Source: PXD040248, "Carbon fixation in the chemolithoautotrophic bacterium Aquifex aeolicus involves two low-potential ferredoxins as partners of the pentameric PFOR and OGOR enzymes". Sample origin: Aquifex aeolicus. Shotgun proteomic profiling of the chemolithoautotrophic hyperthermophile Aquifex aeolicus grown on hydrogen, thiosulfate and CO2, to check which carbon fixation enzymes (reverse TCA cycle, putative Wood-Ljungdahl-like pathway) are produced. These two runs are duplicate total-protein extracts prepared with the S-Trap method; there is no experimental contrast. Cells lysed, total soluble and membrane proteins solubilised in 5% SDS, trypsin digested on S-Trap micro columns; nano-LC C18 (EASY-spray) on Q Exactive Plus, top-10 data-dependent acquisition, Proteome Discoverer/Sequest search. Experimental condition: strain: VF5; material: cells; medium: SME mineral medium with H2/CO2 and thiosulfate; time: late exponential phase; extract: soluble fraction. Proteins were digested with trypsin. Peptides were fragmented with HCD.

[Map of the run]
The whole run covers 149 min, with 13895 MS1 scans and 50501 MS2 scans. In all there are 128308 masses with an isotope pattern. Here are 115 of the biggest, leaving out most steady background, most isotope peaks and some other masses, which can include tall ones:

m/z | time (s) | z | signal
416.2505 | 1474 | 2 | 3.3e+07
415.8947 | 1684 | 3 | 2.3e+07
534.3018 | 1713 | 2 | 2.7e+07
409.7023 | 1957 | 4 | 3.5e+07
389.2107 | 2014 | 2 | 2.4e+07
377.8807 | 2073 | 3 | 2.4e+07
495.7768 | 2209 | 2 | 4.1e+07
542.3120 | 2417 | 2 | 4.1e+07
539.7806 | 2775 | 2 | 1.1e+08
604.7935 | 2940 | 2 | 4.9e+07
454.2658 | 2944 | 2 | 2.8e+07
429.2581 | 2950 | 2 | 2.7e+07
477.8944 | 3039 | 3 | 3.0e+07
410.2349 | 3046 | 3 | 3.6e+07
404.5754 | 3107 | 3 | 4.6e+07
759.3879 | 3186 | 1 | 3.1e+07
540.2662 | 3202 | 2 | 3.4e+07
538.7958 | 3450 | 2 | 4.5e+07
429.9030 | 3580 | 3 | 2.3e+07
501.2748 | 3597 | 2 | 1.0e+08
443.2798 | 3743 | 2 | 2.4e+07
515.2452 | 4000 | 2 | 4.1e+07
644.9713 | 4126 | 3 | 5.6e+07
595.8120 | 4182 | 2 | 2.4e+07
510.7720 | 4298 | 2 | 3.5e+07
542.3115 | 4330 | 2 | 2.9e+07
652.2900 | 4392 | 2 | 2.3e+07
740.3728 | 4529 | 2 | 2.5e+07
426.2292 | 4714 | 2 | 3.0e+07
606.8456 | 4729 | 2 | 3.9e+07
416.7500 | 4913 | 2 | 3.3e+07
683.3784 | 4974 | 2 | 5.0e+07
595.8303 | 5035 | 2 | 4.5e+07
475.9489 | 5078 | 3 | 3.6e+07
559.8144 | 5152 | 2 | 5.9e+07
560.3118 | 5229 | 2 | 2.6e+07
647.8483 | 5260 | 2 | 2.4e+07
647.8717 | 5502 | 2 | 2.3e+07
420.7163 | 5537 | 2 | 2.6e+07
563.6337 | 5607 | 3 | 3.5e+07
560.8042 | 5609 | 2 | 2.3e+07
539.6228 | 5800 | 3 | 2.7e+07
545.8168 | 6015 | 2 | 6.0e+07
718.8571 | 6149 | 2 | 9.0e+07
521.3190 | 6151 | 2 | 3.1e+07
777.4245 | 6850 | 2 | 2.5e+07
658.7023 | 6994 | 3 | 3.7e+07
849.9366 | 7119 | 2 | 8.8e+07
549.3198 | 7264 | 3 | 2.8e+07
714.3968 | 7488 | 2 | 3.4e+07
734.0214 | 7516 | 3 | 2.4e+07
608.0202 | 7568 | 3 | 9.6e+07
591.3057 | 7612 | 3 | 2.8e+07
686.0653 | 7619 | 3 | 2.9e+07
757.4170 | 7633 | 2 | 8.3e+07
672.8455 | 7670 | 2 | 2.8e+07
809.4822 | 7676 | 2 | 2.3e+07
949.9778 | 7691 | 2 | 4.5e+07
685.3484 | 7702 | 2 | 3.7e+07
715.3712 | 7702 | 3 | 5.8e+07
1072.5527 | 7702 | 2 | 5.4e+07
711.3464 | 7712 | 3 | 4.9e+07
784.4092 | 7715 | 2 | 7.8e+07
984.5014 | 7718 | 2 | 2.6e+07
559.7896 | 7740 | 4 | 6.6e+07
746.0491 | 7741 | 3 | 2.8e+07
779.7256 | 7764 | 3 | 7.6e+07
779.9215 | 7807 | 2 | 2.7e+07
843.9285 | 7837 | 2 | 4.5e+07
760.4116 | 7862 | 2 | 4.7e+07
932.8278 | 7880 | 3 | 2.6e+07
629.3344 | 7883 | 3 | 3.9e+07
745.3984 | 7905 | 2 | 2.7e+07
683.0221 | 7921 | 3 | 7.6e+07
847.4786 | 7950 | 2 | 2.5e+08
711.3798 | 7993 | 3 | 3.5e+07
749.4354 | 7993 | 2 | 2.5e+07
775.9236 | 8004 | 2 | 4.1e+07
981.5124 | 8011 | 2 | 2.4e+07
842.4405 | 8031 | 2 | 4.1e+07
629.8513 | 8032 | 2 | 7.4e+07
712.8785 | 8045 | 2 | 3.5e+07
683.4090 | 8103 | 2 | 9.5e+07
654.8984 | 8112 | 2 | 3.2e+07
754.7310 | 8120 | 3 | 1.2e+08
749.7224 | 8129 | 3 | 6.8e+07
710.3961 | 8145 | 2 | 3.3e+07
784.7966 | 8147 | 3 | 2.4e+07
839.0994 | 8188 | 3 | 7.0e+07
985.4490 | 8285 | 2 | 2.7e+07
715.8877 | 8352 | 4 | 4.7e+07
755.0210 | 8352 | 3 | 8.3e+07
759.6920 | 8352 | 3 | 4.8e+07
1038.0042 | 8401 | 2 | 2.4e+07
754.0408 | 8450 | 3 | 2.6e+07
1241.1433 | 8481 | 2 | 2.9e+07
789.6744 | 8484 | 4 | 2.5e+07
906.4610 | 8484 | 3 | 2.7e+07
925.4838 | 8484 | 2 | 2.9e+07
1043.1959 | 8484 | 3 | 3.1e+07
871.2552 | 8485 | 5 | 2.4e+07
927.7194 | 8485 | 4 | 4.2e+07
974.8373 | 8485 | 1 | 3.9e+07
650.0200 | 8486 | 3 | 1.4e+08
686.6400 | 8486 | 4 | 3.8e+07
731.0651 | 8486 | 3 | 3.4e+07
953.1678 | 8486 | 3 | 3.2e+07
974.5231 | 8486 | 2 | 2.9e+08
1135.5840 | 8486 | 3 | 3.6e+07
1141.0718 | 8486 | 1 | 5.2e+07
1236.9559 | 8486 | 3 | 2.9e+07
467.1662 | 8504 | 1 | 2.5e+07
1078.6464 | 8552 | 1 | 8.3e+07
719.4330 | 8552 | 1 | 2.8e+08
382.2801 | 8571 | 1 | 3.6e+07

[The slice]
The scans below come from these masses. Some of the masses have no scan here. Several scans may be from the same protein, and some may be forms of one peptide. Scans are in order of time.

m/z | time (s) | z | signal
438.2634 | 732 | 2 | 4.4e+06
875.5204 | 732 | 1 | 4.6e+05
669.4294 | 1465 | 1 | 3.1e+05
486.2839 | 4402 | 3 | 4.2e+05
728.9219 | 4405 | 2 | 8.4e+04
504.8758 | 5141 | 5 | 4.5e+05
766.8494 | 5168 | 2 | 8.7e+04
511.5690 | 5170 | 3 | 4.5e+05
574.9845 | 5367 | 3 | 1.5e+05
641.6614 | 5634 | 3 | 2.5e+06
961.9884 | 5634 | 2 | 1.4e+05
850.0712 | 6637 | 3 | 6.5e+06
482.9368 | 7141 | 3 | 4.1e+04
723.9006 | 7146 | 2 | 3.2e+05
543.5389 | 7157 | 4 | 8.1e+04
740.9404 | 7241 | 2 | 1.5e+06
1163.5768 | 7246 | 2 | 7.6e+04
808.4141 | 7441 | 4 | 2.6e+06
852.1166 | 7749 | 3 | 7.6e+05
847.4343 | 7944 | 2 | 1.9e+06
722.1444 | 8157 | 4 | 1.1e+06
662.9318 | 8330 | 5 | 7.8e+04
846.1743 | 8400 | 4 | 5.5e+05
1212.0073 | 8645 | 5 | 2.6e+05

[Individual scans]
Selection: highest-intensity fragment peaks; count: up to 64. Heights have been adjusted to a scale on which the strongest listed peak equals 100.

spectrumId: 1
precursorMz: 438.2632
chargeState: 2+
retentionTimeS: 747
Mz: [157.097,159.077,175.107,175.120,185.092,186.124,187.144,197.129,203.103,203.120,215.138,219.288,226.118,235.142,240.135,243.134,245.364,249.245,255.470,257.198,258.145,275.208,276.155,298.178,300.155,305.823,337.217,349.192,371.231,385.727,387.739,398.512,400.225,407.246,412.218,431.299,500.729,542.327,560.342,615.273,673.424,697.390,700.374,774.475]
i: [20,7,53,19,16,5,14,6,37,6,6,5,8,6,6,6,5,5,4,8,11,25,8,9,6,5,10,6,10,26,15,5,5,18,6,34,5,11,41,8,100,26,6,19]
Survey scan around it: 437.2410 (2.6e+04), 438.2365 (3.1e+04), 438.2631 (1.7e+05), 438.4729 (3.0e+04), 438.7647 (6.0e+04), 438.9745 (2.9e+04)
Peptide candidates:
  TTLEGVKK | 99%
Peak identities: 157.097 internal GV | 175.107 a_2 | 185.092 b_2-H2O | 187.144 internal TL-CO | 197.129 internal TL-H2O | 203.103 b_2 | 215.138 internal TL | 243.134 internal LE | 257.198 y_2-H2O | 275.208 y_2 | 298.178 b_3-H2O | 300.155 internal LEG | 337.217 y_6 2+ | 387.739 y_7 2+ | 431.299 y_4 | 542.327 y_5-H2O | 560.342 y_5 | 673.424 y_6 | 774.475 y_7

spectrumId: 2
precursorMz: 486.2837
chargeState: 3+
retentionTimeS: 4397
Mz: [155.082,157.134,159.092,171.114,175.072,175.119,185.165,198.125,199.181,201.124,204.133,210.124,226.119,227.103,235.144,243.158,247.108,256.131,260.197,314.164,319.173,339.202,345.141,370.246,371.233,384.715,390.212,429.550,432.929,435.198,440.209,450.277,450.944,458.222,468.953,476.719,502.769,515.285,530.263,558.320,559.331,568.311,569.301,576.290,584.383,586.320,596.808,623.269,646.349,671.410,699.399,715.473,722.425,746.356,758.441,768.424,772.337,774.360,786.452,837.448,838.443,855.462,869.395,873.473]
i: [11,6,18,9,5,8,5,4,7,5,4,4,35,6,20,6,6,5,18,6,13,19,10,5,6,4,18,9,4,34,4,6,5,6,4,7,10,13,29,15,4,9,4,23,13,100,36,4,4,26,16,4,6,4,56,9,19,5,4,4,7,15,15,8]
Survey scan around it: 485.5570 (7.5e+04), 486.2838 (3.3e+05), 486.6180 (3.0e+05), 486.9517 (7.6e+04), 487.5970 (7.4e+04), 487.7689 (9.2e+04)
Peptide candidates:
  KLSEGAISSVPQLK | 99%
Peak identities: 243.158 y_4 2+ | 260.197 y_2 | 339.202 internal PQL | 345.141 internal SEGA | 370.246 y_3-H2O | 371.233 y_3-NH3 | 384.715 b_8-H2O 2+ | 515.285 b_5 | 568.311 b_6-H2O | 584.383 y_5 | 586.320 b_6 | 671.410 y_6 | 699.399 b_7 | 758.441 y_7 | 768.424 b_8-H2O | 855.462 b_9-H2O | 873.473 b_9

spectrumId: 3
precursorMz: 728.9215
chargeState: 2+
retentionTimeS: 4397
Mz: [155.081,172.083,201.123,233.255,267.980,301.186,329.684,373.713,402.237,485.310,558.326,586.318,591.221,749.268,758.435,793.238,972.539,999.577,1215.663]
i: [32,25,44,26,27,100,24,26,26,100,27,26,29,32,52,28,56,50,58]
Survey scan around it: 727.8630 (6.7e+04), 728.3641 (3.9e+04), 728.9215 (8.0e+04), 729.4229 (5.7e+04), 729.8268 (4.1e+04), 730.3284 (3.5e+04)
Peptide candidates:
  KLSEGAISSVPQLK | 90%
Peak identities: 201.123 internal LS | 485.310 y_4 | 558.326 a_6 | 586.318 b_6 | 758.435 y_7 | 972.539 b_10 | 999.577 y_10 | 1215.663 y_12

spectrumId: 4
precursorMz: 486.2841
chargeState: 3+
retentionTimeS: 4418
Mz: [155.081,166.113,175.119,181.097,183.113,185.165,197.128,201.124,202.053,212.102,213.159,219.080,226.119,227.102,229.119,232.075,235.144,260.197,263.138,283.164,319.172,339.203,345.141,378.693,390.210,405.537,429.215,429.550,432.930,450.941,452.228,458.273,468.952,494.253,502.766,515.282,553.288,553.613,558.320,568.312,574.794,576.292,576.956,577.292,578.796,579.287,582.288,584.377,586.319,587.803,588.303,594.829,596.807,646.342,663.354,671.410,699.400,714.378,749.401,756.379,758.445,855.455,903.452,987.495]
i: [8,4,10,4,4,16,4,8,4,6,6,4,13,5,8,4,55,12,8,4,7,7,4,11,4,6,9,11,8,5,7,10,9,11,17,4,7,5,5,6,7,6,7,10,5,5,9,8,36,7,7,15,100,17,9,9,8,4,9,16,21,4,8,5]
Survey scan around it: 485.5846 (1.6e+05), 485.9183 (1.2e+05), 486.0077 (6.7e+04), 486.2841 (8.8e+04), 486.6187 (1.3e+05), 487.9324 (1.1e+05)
The same precursor as scan 2 and at about the same time. Recurring here: that scan's b_5, b_6, b_7, y_2, y_5, y_6 and y_7.
Peptide candidates:
  KLSEGAISSVPQLK | 90%
Peak identities: 260.197 y_2 | 515.282 b_5 | 568.312 b_6-H2O | 584.377 y_5 | 586.319 b_6 | 671.410 y_6 | 699.400 b_7 | 758.445 y_7 | 855.455 b_9-H2O

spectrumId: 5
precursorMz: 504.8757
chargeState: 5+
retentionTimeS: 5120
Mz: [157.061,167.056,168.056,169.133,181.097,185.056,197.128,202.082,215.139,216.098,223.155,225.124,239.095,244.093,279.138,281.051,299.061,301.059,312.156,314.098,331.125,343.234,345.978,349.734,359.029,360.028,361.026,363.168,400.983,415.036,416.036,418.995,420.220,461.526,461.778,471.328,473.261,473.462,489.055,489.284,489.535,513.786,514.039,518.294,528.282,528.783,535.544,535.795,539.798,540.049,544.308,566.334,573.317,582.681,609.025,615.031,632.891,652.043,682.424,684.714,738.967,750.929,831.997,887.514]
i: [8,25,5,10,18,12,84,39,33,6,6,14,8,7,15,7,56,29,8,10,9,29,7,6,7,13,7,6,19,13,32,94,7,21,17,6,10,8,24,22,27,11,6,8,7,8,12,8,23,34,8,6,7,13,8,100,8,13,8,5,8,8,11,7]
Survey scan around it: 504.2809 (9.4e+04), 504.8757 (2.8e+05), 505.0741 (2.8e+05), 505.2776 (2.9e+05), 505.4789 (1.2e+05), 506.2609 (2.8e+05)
Peptide candidates: not identified

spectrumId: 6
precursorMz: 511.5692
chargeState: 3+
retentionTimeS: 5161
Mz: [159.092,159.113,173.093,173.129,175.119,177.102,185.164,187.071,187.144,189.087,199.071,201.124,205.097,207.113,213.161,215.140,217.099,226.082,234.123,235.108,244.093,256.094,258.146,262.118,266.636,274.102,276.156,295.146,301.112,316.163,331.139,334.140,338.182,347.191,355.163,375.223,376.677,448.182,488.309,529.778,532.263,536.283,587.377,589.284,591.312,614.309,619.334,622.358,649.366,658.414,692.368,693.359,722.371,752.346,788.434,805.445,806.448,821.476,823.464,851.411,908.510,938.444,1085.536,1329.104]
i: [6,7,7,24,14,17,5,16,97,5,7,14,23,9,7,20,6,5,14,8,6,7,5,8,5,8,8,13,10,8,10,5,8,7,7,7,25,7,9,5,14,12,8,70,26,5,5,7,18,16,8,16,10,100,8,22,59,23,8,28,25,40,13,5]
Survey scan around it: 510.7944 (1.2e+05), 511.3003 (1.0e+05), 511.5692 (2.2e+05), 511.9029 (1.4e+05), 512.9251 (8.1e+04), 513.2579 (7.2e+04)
Peptide candidates:
  FGENFSVYGGHYR | 99%
Peak identities: 175.119 y_1 | 177.102 a_2 | 205.097 b_2 | 266.636 y_4 2+ | 295.146 y_5 2+ | 301.112 internal GEN | 334.140 b_3 | 338.182 y_2 | 376.677 y_6 2+ | 448.182 b_4 | 532.263 y_4 | 589.284 y_5 | 752.346 y_6 | 851.411 y_7 | 938.444 y_8

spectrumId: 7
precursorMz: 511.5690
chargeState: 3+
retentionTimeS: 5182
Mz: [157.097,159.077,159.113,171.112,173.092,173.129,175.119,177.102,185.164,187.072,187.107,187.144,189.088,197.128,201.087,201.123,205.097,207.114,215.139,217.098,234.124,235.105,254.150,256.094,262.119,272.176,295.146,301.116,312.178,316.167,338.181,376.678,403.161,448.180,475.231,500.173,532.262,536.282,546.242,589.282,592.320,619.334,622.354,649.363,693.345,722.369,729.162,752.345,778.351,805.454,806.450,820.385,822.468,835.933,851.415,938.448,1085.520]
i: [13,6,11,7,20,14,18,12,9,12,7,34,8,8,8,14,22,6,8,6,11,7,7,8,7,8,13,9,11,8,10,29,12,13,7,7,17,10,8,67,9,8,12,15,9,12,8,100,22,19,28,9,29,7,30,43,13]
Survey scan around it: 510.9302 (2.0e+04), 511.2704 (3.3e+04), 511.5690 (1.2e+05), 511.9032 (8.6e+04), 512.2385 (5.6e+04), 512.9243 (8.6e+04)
The same precursor as scan 6 and at about the same time. Shared peaks include scan 6's y_2, y_4, y_5, y_5 2+, y_6, y_6 2+, y_7 and y_8.
Peptide candidates:
  FGENFSVYGGHYR | 99%
Peak identities: 159.077 internal GE-CO | 159.113 internal SV-CO | 175.119 y_1 | 177.102 a_2 | 187.072 internal GE | 187.107 internal SV | 205.097 b_2 | 207.114 internal FS-CO | 217.098 internal FS-H2O | 234.124 internal NF-CO | 235.105 internal FS | 262.119 internal NF | 295.146 y_5 2+ | 301.116 internal GEN | 338.181 y_2 | 376.678 y_6 2+ | 448.180 b_4 | 532.262 y_4 | 589.282 y_5 | 752.345 y_6 | 851.415 y_7 | 938.448 y_8 | 1085.520 y_9

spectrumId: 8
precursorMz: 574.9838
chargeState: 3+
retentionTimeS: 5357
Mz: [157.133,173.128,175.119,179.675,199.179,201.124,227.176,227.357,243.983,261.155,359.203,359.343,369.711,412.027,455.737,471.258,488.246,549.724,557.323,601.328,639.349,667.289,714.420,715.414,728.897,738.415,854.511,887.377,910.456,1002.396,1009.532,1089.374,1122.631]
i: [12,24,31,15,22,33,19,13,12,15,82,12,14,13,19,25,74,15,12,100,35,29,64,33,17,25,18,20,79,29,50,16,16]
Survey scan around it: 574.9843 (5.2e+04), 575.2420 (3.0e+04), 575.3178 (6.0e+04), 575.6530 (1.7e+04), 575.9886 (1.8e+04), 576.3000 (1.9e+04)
Peptide candidates: no confident match

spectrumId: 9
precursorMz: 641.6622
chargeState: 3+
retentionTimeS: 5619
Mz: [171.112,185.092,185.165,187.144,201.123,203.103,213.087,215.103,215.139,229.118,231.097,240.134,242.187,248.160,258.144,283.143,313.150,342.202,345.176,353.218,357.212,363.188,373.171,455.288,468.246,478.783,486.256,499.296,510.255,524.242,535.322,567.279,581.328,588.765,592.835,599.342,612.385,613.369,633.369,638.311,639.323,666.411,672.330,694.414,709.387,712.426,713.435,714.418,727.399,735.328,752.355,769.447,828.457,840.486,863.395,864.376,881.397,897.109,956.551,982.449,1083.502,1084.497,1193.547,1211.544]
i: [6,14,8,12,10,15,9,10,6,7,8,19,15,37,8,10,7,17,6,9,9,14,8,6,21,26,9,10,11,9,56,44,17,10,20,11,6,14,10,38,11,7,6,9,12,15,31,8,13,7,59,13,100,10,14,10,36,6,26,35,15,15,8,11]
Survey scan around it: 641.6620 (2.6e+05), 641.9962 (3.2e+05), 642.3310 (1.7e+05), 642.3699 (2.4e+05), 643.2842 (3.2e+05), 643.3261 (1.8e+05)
Peptide candidates:
  EKDLLIGATTENAGFDTK | 99%
Peak identities: 171.112 internal IG | 185.092 internal TT-H2O | 201.123 internal DL-CO | 203.103 internal TT | 213.087 internal TE-H2O | 229.118 internal DL | 231.097 internal TE | 240.134 b_2-H2O | 248.160 y_2 | 258.144 b_2 | 342.202 internal DLL | 345.176 a_3 | 357.212 internal KDL | 363.188 y_3 | 373.171 b_3 | 455.288 internal DLLI | 468.246 b_4-H2O | 486.256 b_4 | 510.255 y_4 | 567.279 y_5 | 581.328 b_5-H2O | 599.342 b_5 | 638.311 y_6 | 694.414 b_6-H2O | 712.426 b_6 | 735.328 y_7-NH3 | 752.355 y_7 | 769.447 b_7 | 840.486 b_8 | 863.395 y_8-H2O | 864.376 y_8-NH3 | 881.397 y_8 | 982.449 y_9 | 1083.502 y_10 | 1084.497 y_10 13C | 1193.547 y_12-H2O | 1211.544 y_12

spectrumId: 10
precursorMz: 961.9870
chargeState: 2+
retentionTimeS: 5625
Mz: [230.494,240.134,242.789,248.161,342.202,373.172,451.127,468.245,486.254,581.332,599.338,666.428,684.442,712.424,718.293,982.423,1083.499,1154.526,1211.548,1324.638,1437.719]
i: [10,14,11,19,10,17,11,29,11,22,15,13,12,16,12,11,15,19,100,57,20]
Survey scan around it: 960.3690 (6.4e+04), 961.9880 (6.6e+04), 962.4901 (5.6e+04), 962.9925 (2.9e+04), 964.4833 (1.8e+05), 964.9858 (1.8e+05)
The same neutral mass as scan 9, in a different charge state and at about the same time. Shared peaks include scan 9's b_3, b_4, b_5, b_6, y_2, y_10 and y_12.
Peptide candidates:
  EKDLLIGATTENAGFDTK | 90%
Peak identities: 240.134 b_2-H2O | 248.161 y_2 | 342.202 internal DLL | 373.172 b_3 | 468.245 b_4-H2O | 486.254 b_4 | 581.332 b_5-H2O | 599.338 b_5 | 712.424 b_6 | 1083.499 y_10 | 1154.526 y_11 | 1211.548 y_12 | 1324.638 y_13 | 1437.719 y_14

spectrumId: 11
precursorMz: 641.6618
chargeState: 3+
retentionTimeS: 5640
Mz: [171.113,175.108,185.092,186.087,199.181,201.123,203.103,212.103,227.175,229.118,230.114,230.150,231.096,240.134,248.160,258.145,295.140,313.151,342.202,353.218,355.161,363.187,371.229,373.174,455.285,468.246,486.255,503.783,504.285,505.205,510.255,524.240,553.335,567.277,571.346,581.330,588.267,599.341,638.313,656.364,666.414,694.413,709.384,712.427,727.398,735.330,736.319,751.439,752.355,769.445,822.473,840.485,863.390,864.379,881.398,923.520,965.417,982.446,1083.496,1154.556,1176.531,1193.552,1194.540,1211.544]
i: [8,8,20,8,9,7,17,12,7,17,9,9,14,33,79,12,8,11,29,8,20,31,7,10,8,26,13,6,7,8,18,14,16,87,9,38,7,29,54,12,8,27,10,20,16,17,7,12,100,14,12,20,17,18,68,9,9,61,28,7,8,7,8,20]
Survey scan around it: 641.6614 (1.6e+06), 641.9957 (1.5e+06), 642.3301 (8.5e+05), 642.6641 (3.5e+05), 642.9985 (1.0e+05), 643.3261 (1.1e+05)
Same precursor as scan 9 and at about the same time. Shared peaks include that scan's y_4, y_5, y_6, y_7, y_8, y_9, y_10 and y_12.
Peptide candidates:
  EKDLLIGATTENAGFDTK | 99%
Peak identities: 171.113 internal IG | 175.108 internal TT-CO | 185.092 internal TT-H2O | 186.087 internal NA | 199.181 internal LL-CO | 201.123 internal DL-CO | 203.103 internal TT | 212.103 internal GAT-H2O | 227.175 internal LL | 229.118 internal DL | 230.114 internal GAT | 230.150 a_2 | 231.096 internal TE | 240.134 b_2-H2O | 248.160 y_2 | 258.145 b_2 | 342.202 internal DLL | 355.161 b_3-H2O | 363.187 y_3 | 373.174 b_3 | 455.285 internal DLLI | 468.246 b_4-H2O | 486.255 b_4 | 510.255 y_4 | 567.277 y_5 | 571.346 a_5 | 581.330 b_5-H2O | 599.341 b_5 | 638.313 y_6 | 694.413 b_6-H2O | 712.427 b_6 | 735.330 y_7-NH3 | 751.439 b_7-H2O | 752.355 y_7 | 769.445 b_7 | 822.473 b_8-H2O | 840.485 b_8 | 863.390 y_8-H2O | 864.379 y_8-NH3 | 881.398 y_8 | 923.520 b_9-H2O | 965.417 y_9-NH3 | 982.446 y_9 | 1083.496 y_10 | 1193.552 y_12-H2O | 1211.544 y_12

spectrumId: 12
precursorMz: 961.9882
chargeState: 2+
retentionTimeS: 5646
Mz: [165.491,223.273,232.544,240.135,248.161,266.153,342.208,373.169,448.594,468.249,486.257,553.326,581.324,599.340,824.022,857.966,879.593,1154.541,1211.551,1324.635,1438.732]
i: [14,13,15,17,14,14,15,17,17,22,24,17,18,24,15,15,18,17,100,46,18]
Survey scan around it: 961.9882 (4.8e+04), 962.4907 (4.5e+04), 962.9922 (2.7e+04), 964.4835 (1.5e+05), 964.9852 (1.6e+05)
Same neutral mass as scan 11, at another charge and at about the same time. The peaks in common include that scan's b_3, b_4, b_5, y_2 and y_12.
Peptide candidates:
  EKDLLIGATTENAGFDTK | 90%
Peak identities: 240.135 b_2-H2O | 248.161 y_2 | 373.169 b_3 | 468.249 b_4-H2O | 486.257 b_4 | 581.324 b_5-H2O | 599.340 b_5 | 1154.541 y_11 | 1211.551 y_12 | 1324.635 y_13

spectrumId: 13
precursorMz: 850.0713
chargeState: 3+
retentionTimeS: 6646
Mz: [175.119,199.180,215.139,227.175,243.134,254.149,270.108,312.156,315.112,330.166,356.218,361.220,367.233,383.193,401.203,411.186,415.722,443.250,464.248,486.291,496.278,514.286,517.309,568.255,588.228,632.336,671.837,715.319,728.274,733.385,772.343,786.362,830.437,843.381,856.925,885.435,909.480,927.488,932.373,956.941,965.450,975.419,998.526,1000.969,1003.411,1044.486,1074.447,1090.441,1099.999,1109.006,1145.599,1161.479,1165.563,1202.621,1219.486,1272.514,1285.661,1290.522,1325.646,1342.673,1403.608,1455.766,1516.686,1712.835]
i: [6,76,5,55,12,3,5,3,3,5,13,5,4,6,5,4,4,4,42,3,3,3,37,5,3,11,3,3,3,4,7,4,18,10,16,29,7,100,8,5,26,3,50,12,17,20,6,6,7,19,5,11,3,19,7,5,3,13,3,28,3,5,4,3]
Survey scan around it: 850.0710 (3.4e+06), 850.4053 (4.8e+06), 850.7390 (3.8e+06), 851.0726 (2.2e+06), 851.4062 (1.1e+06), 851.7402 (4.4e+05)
Peptide candidates: unknown

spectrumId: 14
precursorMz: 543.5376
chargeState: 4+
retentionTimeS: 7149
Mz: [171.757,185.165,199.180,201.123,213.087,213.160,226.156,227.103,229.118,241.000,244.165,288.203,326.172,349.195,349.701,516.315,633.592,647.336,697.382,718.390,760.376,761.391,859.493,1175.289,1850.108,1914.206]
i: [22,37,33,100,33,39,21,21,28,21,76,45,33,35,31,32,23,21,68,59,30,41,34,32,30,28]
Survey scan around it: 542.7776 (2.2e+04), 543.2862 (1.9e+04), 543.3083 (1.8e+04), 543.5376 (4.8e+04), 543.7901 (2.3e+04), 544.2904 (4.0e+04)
Peptide candidates: no peptide assigned

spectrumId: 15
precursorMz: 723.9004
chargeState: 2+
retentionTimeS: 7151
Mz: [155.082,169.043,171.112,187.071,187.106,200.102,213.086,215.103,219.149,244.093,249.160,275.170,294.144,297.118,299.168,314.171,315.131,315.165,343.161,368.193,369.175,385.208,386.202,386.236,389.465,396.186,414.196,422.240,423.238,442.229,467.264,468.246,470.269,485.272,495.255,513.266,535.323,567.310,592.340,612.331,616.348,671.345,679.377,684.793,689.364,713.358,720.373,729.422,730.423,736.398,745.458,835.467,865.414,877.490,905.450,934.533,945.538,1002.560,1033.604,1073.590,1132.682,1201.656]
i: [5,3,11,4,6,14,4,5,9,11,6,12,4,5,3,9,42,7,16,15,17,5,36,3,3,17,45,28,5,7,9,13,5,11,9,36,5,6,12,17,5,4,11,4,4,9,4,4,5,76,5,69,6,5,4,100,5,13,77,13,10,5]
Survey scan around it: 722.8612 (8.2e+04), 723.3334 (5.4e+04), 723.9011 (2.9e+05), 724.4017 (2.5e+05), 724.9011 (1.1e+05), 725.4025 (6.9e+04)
Peptide candidates:
  AGADVVVVGSGIFGAK | 99%
Peak identities: 171.112 internal GI | 187.071 internal AD | 187.106 internal DV-CO | 200.102 b_3 | 215.103 internal DV | 244.093 internal GAD | 275.170 y_3 | 297.118 b_4-H2O | 314.171 internal DVV | 315.131 b_4 | 315.165 internal GSGI | 343.161 internal GADV | 385.208 internal ADVV | 386.202 a_5 | 396.186 b_5-H2O | 414.196 b_5 | 422.240 y_4 | 485.272 a_6 | 495.255 b_6-H2O | 513.266 b_6 | 535.323 y_5 | 592.340 y_6 | 612.331 b_7 | 679.377 y_7 | 736.398 y_8 | 835.467 y_9 | 934.533 y_10 | 1033.604 y_11 | 1132.682 y_12
Apparently also in the isolation window: FVQAGAEVSTLLGR (2+, m/z 724.40): 745.458 y_7 | 945.538 y_9 | 1002.560 y_10 | 1073.590 y_11 | 1201.656 y_12

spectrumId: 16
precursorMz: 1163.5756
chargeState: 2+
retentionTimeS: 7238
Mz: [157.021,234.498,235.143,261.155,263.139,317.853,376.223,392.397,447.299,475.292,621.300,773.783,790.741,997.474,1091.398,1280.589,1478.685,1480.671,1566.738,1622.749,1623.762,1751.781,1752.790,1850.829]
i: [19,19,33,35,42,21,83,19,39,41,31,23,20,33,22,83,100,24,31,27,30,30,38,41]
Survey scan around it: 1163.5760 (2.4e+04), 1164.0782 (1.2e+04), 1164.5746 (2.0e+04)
Peptide candidates: no peptide assigned

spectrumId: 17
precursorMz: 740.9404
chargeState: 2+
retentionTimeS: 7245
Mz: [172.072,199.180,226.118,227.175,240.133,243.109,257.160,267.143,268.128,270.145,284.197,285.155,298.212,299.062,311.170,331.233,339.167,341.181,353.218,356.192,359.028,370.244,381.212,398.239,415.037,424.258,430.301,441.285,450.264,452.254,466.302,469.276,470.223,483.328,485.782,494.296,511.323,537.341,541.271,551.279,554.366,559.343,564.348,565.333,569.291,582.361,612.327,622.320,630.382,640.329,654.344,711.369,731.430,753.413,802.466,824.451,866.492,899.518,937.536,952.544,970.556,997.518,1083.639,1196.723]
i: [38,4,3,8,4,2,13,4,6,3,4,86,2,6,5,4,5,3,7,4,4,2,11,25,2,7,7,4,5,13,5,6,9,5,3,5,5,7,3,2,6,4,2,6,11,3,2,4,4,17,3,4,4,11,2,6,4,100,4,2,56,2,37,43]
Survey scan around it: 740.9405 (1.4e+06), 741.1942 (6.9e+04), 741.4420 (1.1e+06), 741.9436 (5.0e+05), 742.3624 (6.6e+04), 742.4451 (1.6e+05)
Peptide candidates:
  NGILLAPATAEVALK | 99%
Peak identities: 172.072 b_2 | 199.180 internal IL-CO | 227.175 internal IL | 240.133 internal APA | 257.160 a_3 | 267.143 b_3-H2O | 268.128 b_3-NH3 | 270.145 internal PAT | 284.197 internal GIL | 285.155 b_3 | 298.212 internal LLA | 331.233 y_3 | 341.181 internal APAT | 353.218 internal LAPA | 370.244 a_4 | 381.212 b_4-NH3 | 398.239 b_4 | 430.301 y_4 | 450.264 y_9 2+ | 470.223 internal PATAE | 483.328 a_5 | 485.782 y_10 2+ | 494.296 b_5-NH3 | 511.323 b_5 | 554.366 a_6 | 559.343 y_5 | 564.348 b_6-H2O | 565.333 b_6-NH3 | 569.291 internal PATAEV | 582.361 b_6 | 630.382 y_6 | 731.430 y_7 | 802.466 y_8 | 899.518 y_9 | 952.544 y_10-H2O | 970.556 y_10 | 1083.639 y_11 | 1196.723 y_12

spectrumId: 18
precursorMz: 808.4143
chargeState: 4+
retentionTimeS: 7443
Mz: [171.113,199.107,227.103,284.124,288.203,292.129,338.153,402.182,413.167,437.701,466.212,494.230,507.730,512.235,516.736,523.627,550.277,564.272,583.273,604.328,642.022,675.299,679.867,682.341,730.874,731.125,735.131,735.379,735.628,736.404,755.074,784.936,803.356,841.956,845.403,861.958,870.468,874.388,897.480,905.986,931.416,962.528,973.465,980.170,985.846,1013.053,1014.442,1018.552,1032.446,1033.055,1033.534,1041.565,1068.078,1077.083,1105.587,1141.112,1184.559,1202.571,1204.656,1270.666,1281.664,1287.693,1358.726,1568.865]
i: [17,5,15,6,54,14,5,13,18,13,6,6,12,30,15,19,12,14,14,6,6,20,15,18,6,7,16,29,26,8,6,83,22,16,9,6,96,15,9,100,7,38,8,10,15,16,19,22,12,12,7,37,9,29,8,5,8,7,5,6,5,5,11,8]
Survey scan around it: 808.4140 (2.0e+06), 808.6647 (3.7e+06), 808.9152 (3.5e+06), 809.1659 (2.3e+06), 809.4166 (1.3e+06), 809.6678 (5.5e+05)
Peptide candidates: no peptide assigned

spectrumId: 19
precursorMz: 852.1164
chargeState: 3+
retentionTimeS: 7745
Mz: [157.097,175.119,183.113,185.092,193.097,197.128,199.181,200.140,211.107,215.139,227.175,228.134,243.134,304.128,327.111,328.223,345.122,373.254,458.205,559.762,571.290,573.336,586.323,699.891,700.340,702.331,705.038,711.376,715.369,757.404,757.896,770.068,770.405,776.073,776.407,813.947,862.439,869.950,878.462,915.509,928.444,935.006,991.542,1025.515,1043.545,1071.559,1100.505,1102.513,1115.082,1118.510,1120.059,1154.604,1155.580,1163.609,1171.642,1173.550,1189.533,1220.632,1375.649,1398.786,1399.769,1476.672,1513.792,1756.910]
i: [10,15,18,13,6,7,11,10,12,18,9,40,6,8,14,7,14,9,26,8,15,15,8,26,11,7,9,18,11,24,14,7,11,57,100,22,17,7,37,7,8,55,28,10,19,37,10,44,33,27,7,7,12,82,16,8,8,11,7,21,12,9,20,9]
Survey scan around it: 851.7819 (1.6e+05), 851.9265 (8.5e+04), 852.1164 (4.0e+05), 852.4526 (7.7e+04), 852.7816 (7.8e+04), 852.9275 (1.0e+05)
Peptide candidates:
  INPSC(+57.02)LIEIDGGIKENNIAEVVR via the M+1 peak | 99%
Peak identities: 157.097 internal PS-CO | 175.119 y_1 | 185.092 internal PS | 199.181 internal LI-CO | 200.140 a_2 | 211.107 b_2-NH3 | 215.139 internal IE-CO | 227.175 internal LI | 228.134 b_2 | 243.134 internal IE | 327.111 internal PSC(+57.02)-H2O | 345.122 internal PSC(+57.02) | 373.254 y_3 | 458.205 internal PSC(+57.02)L | 571.290 internal PSC(+57.02)LI | 573.336 y_5 | 586.323 y_10 2+ | 699.891 y_13 2+ | 757.404 y_14 2+ | 776.073 y_21 3+ | 776.407 y_21 3+ 13C | 813.947 y_15 2+ | 869.950 y_16-NH3 2+ | 878.462 y_16 2+ | 935.006 y_17 2+ | 991.542 y_18 2+ | 1043.545 y_9 | 1071.559 y_19 2+ | 1115.082 y_20 2+ | 1154.604 y_10-NH3 | 1155.580 b_10 | 1163.609 y_21 2+ | 1171.642 y_10 | 1220.632 y_22 2+ | 1398.786 y_13 | 1513.792 y_14

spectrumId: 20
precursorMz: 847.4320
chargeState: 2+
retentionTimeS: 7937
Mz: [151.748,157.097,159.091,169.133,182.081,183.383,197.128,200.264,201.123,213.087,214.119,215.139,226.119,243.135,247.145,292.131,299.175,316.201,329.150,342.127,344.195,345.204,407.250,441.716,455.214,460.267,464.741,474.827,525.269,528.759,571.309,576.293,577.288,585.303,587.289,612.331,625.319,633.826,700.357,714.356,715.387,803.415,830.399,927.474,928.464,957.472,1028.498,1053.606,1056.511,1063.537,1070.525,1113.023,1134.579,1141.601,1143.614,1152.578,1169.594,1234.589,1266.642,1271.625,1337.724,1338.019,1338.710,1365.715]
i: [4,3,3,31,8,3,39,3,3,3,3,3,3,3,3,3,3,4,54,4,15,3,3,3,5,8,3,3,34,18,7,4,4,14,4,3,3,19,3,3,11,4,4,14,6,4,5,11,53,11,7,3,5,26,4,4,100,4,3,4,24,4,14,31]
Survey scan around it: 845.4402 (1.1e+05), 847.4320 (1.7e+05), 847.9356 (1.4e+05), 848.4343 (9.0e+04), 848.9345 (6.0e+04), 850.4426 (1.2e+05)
Peptide candidates:
  VGFRPGTPDELPVFY | 99%
Peak identities: 157.097 b_2 | 169.133 internal PV-CO | 182.081 y_1 | 197.128 internal PV | 213.087 internal PD | 215.139 internal EL-CO | 243.135 internal EL | 247.145 internal VF | 329.150 y_2 | 342.127 internal PDE | 344.195 internal PVF | 455.214 internal PDEL | 460.267 b_4 | 525.269 y_4 | 528.759 b_10 2+ | 576.293 b_11-H2O 2+ | 585.303 b_11 2+ | 625.319 b_12-NH3 2+ | 633.826 b_12 2+ | 715.387 b_7 | 927.474 b_9 | 1056.511 b_10 | 1141.601 a_11 | 1152.578 b_11-NH3 | 1169.594 b_11 | 1234.589 y_11 | 1266.642 b_12 | 1337.724 a_13 | 1365.715 b_13

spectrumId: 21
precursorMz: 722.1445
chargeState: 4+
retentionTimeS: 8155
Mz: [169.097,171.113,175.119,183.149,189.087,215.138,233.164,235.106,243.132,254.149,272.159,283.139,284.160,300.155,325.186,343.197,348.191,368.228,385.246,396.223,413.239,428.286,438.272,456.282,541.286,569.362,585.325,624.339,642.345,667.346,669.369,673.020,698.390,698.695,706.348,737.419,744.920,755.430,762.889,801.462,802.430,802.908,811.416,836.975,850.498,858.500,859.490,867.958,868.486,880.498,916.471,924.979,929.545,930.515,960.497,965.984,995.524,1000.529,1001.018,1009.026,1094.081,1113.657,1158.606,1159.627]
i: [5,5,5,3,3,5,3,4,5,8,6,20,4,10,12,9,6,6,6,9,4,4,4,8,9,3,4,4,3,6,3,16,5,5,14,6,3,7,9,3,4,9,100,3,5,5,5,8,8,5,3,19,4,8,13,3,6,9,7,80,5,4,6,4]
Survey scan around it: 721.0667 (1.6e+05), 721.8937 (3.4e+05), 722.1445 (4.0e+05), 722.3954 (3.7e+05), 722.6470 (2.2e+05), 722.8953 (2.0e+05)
Peptide candidates: no peptide assigned

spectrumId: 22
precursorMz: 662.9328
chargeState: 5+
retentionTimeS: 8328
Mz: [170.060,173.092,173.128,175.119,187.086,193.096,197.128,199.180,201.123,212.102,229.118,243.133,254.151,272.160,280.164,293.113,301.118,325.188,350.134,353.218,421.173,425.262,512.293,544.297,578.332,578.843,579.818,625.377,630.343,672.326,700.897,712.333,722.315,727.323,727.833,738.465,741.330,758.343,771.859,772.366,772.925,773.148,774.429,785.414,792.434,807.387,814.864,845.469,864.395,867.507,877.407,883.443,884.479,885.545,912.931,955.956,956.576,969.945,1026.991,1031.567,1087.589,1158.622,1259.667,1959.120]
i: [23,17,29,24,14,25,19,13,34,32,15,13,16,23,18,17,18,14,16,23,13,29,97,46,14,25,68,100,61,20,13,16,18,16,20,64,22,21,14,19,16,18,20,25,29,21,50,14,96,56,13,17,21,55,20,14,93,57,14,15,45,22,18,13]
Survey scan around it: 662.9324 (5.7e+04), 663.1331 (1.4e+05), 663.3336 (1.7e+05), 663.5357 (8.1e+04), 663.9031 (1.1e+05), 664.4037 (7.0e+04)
Peptide candidates:
  GGADILHYDVMDGHFVPNITAGYEILSHIR | 99%
Peak identities: 173.092 internal TA | 173.128 internal LS-CO | 175.119 y_1 | 197.128 internal VP | 201.123 internal LS | 212.102 internal PN | 229.118 internal DI | 243.133 internal EI | 293.113 internal YE | 301.118 b_4 | 325.188 internal PNI | 350.134 internal GYE | 421.173 internal AGYE | 425.262 y_3 | 512.293 y_4 | 544.297 y_9 2+ | 579.818 y_10 2+ | 625.377 y_5 | 630.343 y_11 2+ | 738.465 y_6 | 741.330 b_14 2+ | 792.434 y_14 2+ | 814.864 b_15 2+ | 864.395 b_16 2+ | 867.507 y_7 | 912.931 b_17 2+ | 969.945 b_18 2+ | 1087.589 y_9 | 1158.622 y_10 | 1259.667 y_11

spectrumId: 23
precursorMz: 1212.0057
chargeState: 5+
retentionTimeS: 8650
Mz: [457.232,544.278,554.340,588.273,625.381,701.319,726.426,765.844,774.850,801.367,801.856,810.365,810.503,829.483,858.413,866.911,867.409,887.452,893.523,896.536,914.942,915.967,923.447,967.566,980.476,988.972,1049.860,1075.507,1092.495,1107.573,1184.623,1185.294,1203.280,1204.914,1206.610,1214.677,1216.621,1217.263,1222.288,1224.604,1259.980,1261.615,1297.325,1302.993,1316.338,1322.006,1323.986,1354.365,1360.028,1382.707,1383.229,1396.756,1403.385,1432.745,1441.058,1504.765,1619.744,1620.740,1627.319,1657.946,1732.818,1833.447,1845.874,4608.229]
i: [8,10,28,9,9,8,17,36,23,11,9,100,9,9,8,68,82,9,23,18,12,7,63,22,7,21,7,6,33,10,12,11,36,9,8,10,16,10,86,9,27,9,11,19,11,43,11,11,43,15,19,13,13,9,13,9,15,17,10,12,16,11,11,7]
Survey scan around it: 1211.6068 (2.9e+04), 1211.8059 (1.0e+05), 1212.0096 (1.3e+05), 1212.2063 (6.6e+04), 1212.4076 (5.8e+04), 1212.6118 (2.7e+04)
Peptide candidates: no reliable match

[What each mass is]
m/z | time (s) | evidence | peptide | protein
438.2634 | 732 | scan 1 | TTLEGVKK | FAD dependent oxidoreductase domain-containing protein (O66924)
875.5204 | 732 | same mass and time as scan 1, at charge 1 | TTLEGVKK | FAD dependent oxidoreductase domain-containing protein (O66924)
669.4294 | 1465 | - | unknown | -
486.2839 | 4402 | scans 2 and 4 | KLSEGAISSVPQLK | FAD dependent oxidoreductase domain-containing protein (O66924)
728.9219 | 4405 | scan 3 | KLSEGAISSVPQLK | FAD dependent oxidoreductase domain-containing protein (O66924)
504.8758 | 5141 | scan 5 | unknown | -
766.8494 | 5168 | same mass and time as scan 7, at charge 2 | FGENFSVYGGHYR | FAD dependent oxidoreductase domain-containing protein (O66924)
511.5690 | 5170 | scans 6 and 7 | FGENFSVYGGHYR | FAD dependent oxidoreductase domain-containing protein (O66924)
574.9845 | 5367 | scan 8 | unknown | -
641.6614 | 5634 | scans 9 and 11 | EKDLLIGATTENAGFDTK | FAD dependent oxidoreductase domain-containing protein (O66924)
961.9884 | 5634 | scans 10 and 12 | EKDLLIGATTENAGFDTK | FAD dependent oxidoreductase domain-containing protein (O66924)
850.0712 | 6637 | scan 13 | unknown | -
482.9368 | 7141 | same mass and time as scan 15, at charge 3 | AGADVVVVGSGIFGAK | rpe
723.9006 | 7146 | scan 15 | AGADVVVVGSGIFGAK | rpe
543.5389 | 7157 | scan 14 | unknown | -
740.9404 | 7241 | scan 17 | NGILLAPATAEVALK | FAD dependent oxidoreductase domain-containing protein (O66924)
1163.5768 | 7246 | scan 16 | unknown | -
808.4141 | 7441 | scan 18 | unknown | -
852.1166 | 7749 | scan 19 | INPSC(+57.02)LIEIDGGIKENNIAEVVR via the M+1 peak | rpe
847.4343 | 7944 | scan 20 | VGFRPGTPDELPVFY | FAD dependent oxidoreductase domain-containing protein (O66924)
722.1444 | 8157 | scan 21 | unknown | -
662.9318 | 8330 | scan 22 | GGADILHYDVMDGHFVPNITAGYEILSHIR | rpe
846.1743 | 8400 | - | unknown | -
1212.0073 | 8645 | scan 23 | unknown | -

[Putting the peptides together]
- Scans 1, 2, 3, 4, 6, 7, 9, 10, 11, 12, 17 and 20: 6 peptides of FAD dependent oxidoreductase domain-containing protein (aq_707, O66924). These scans cover residues 243-281 and 290-332 of its 353 residues.
- Scans 15, 19 and 22: 3 peptides of Ribulose-phosphate 3-epimerase (rpe, O67098). These scans cover residues 26-55 and 165-203 of its 222 residues.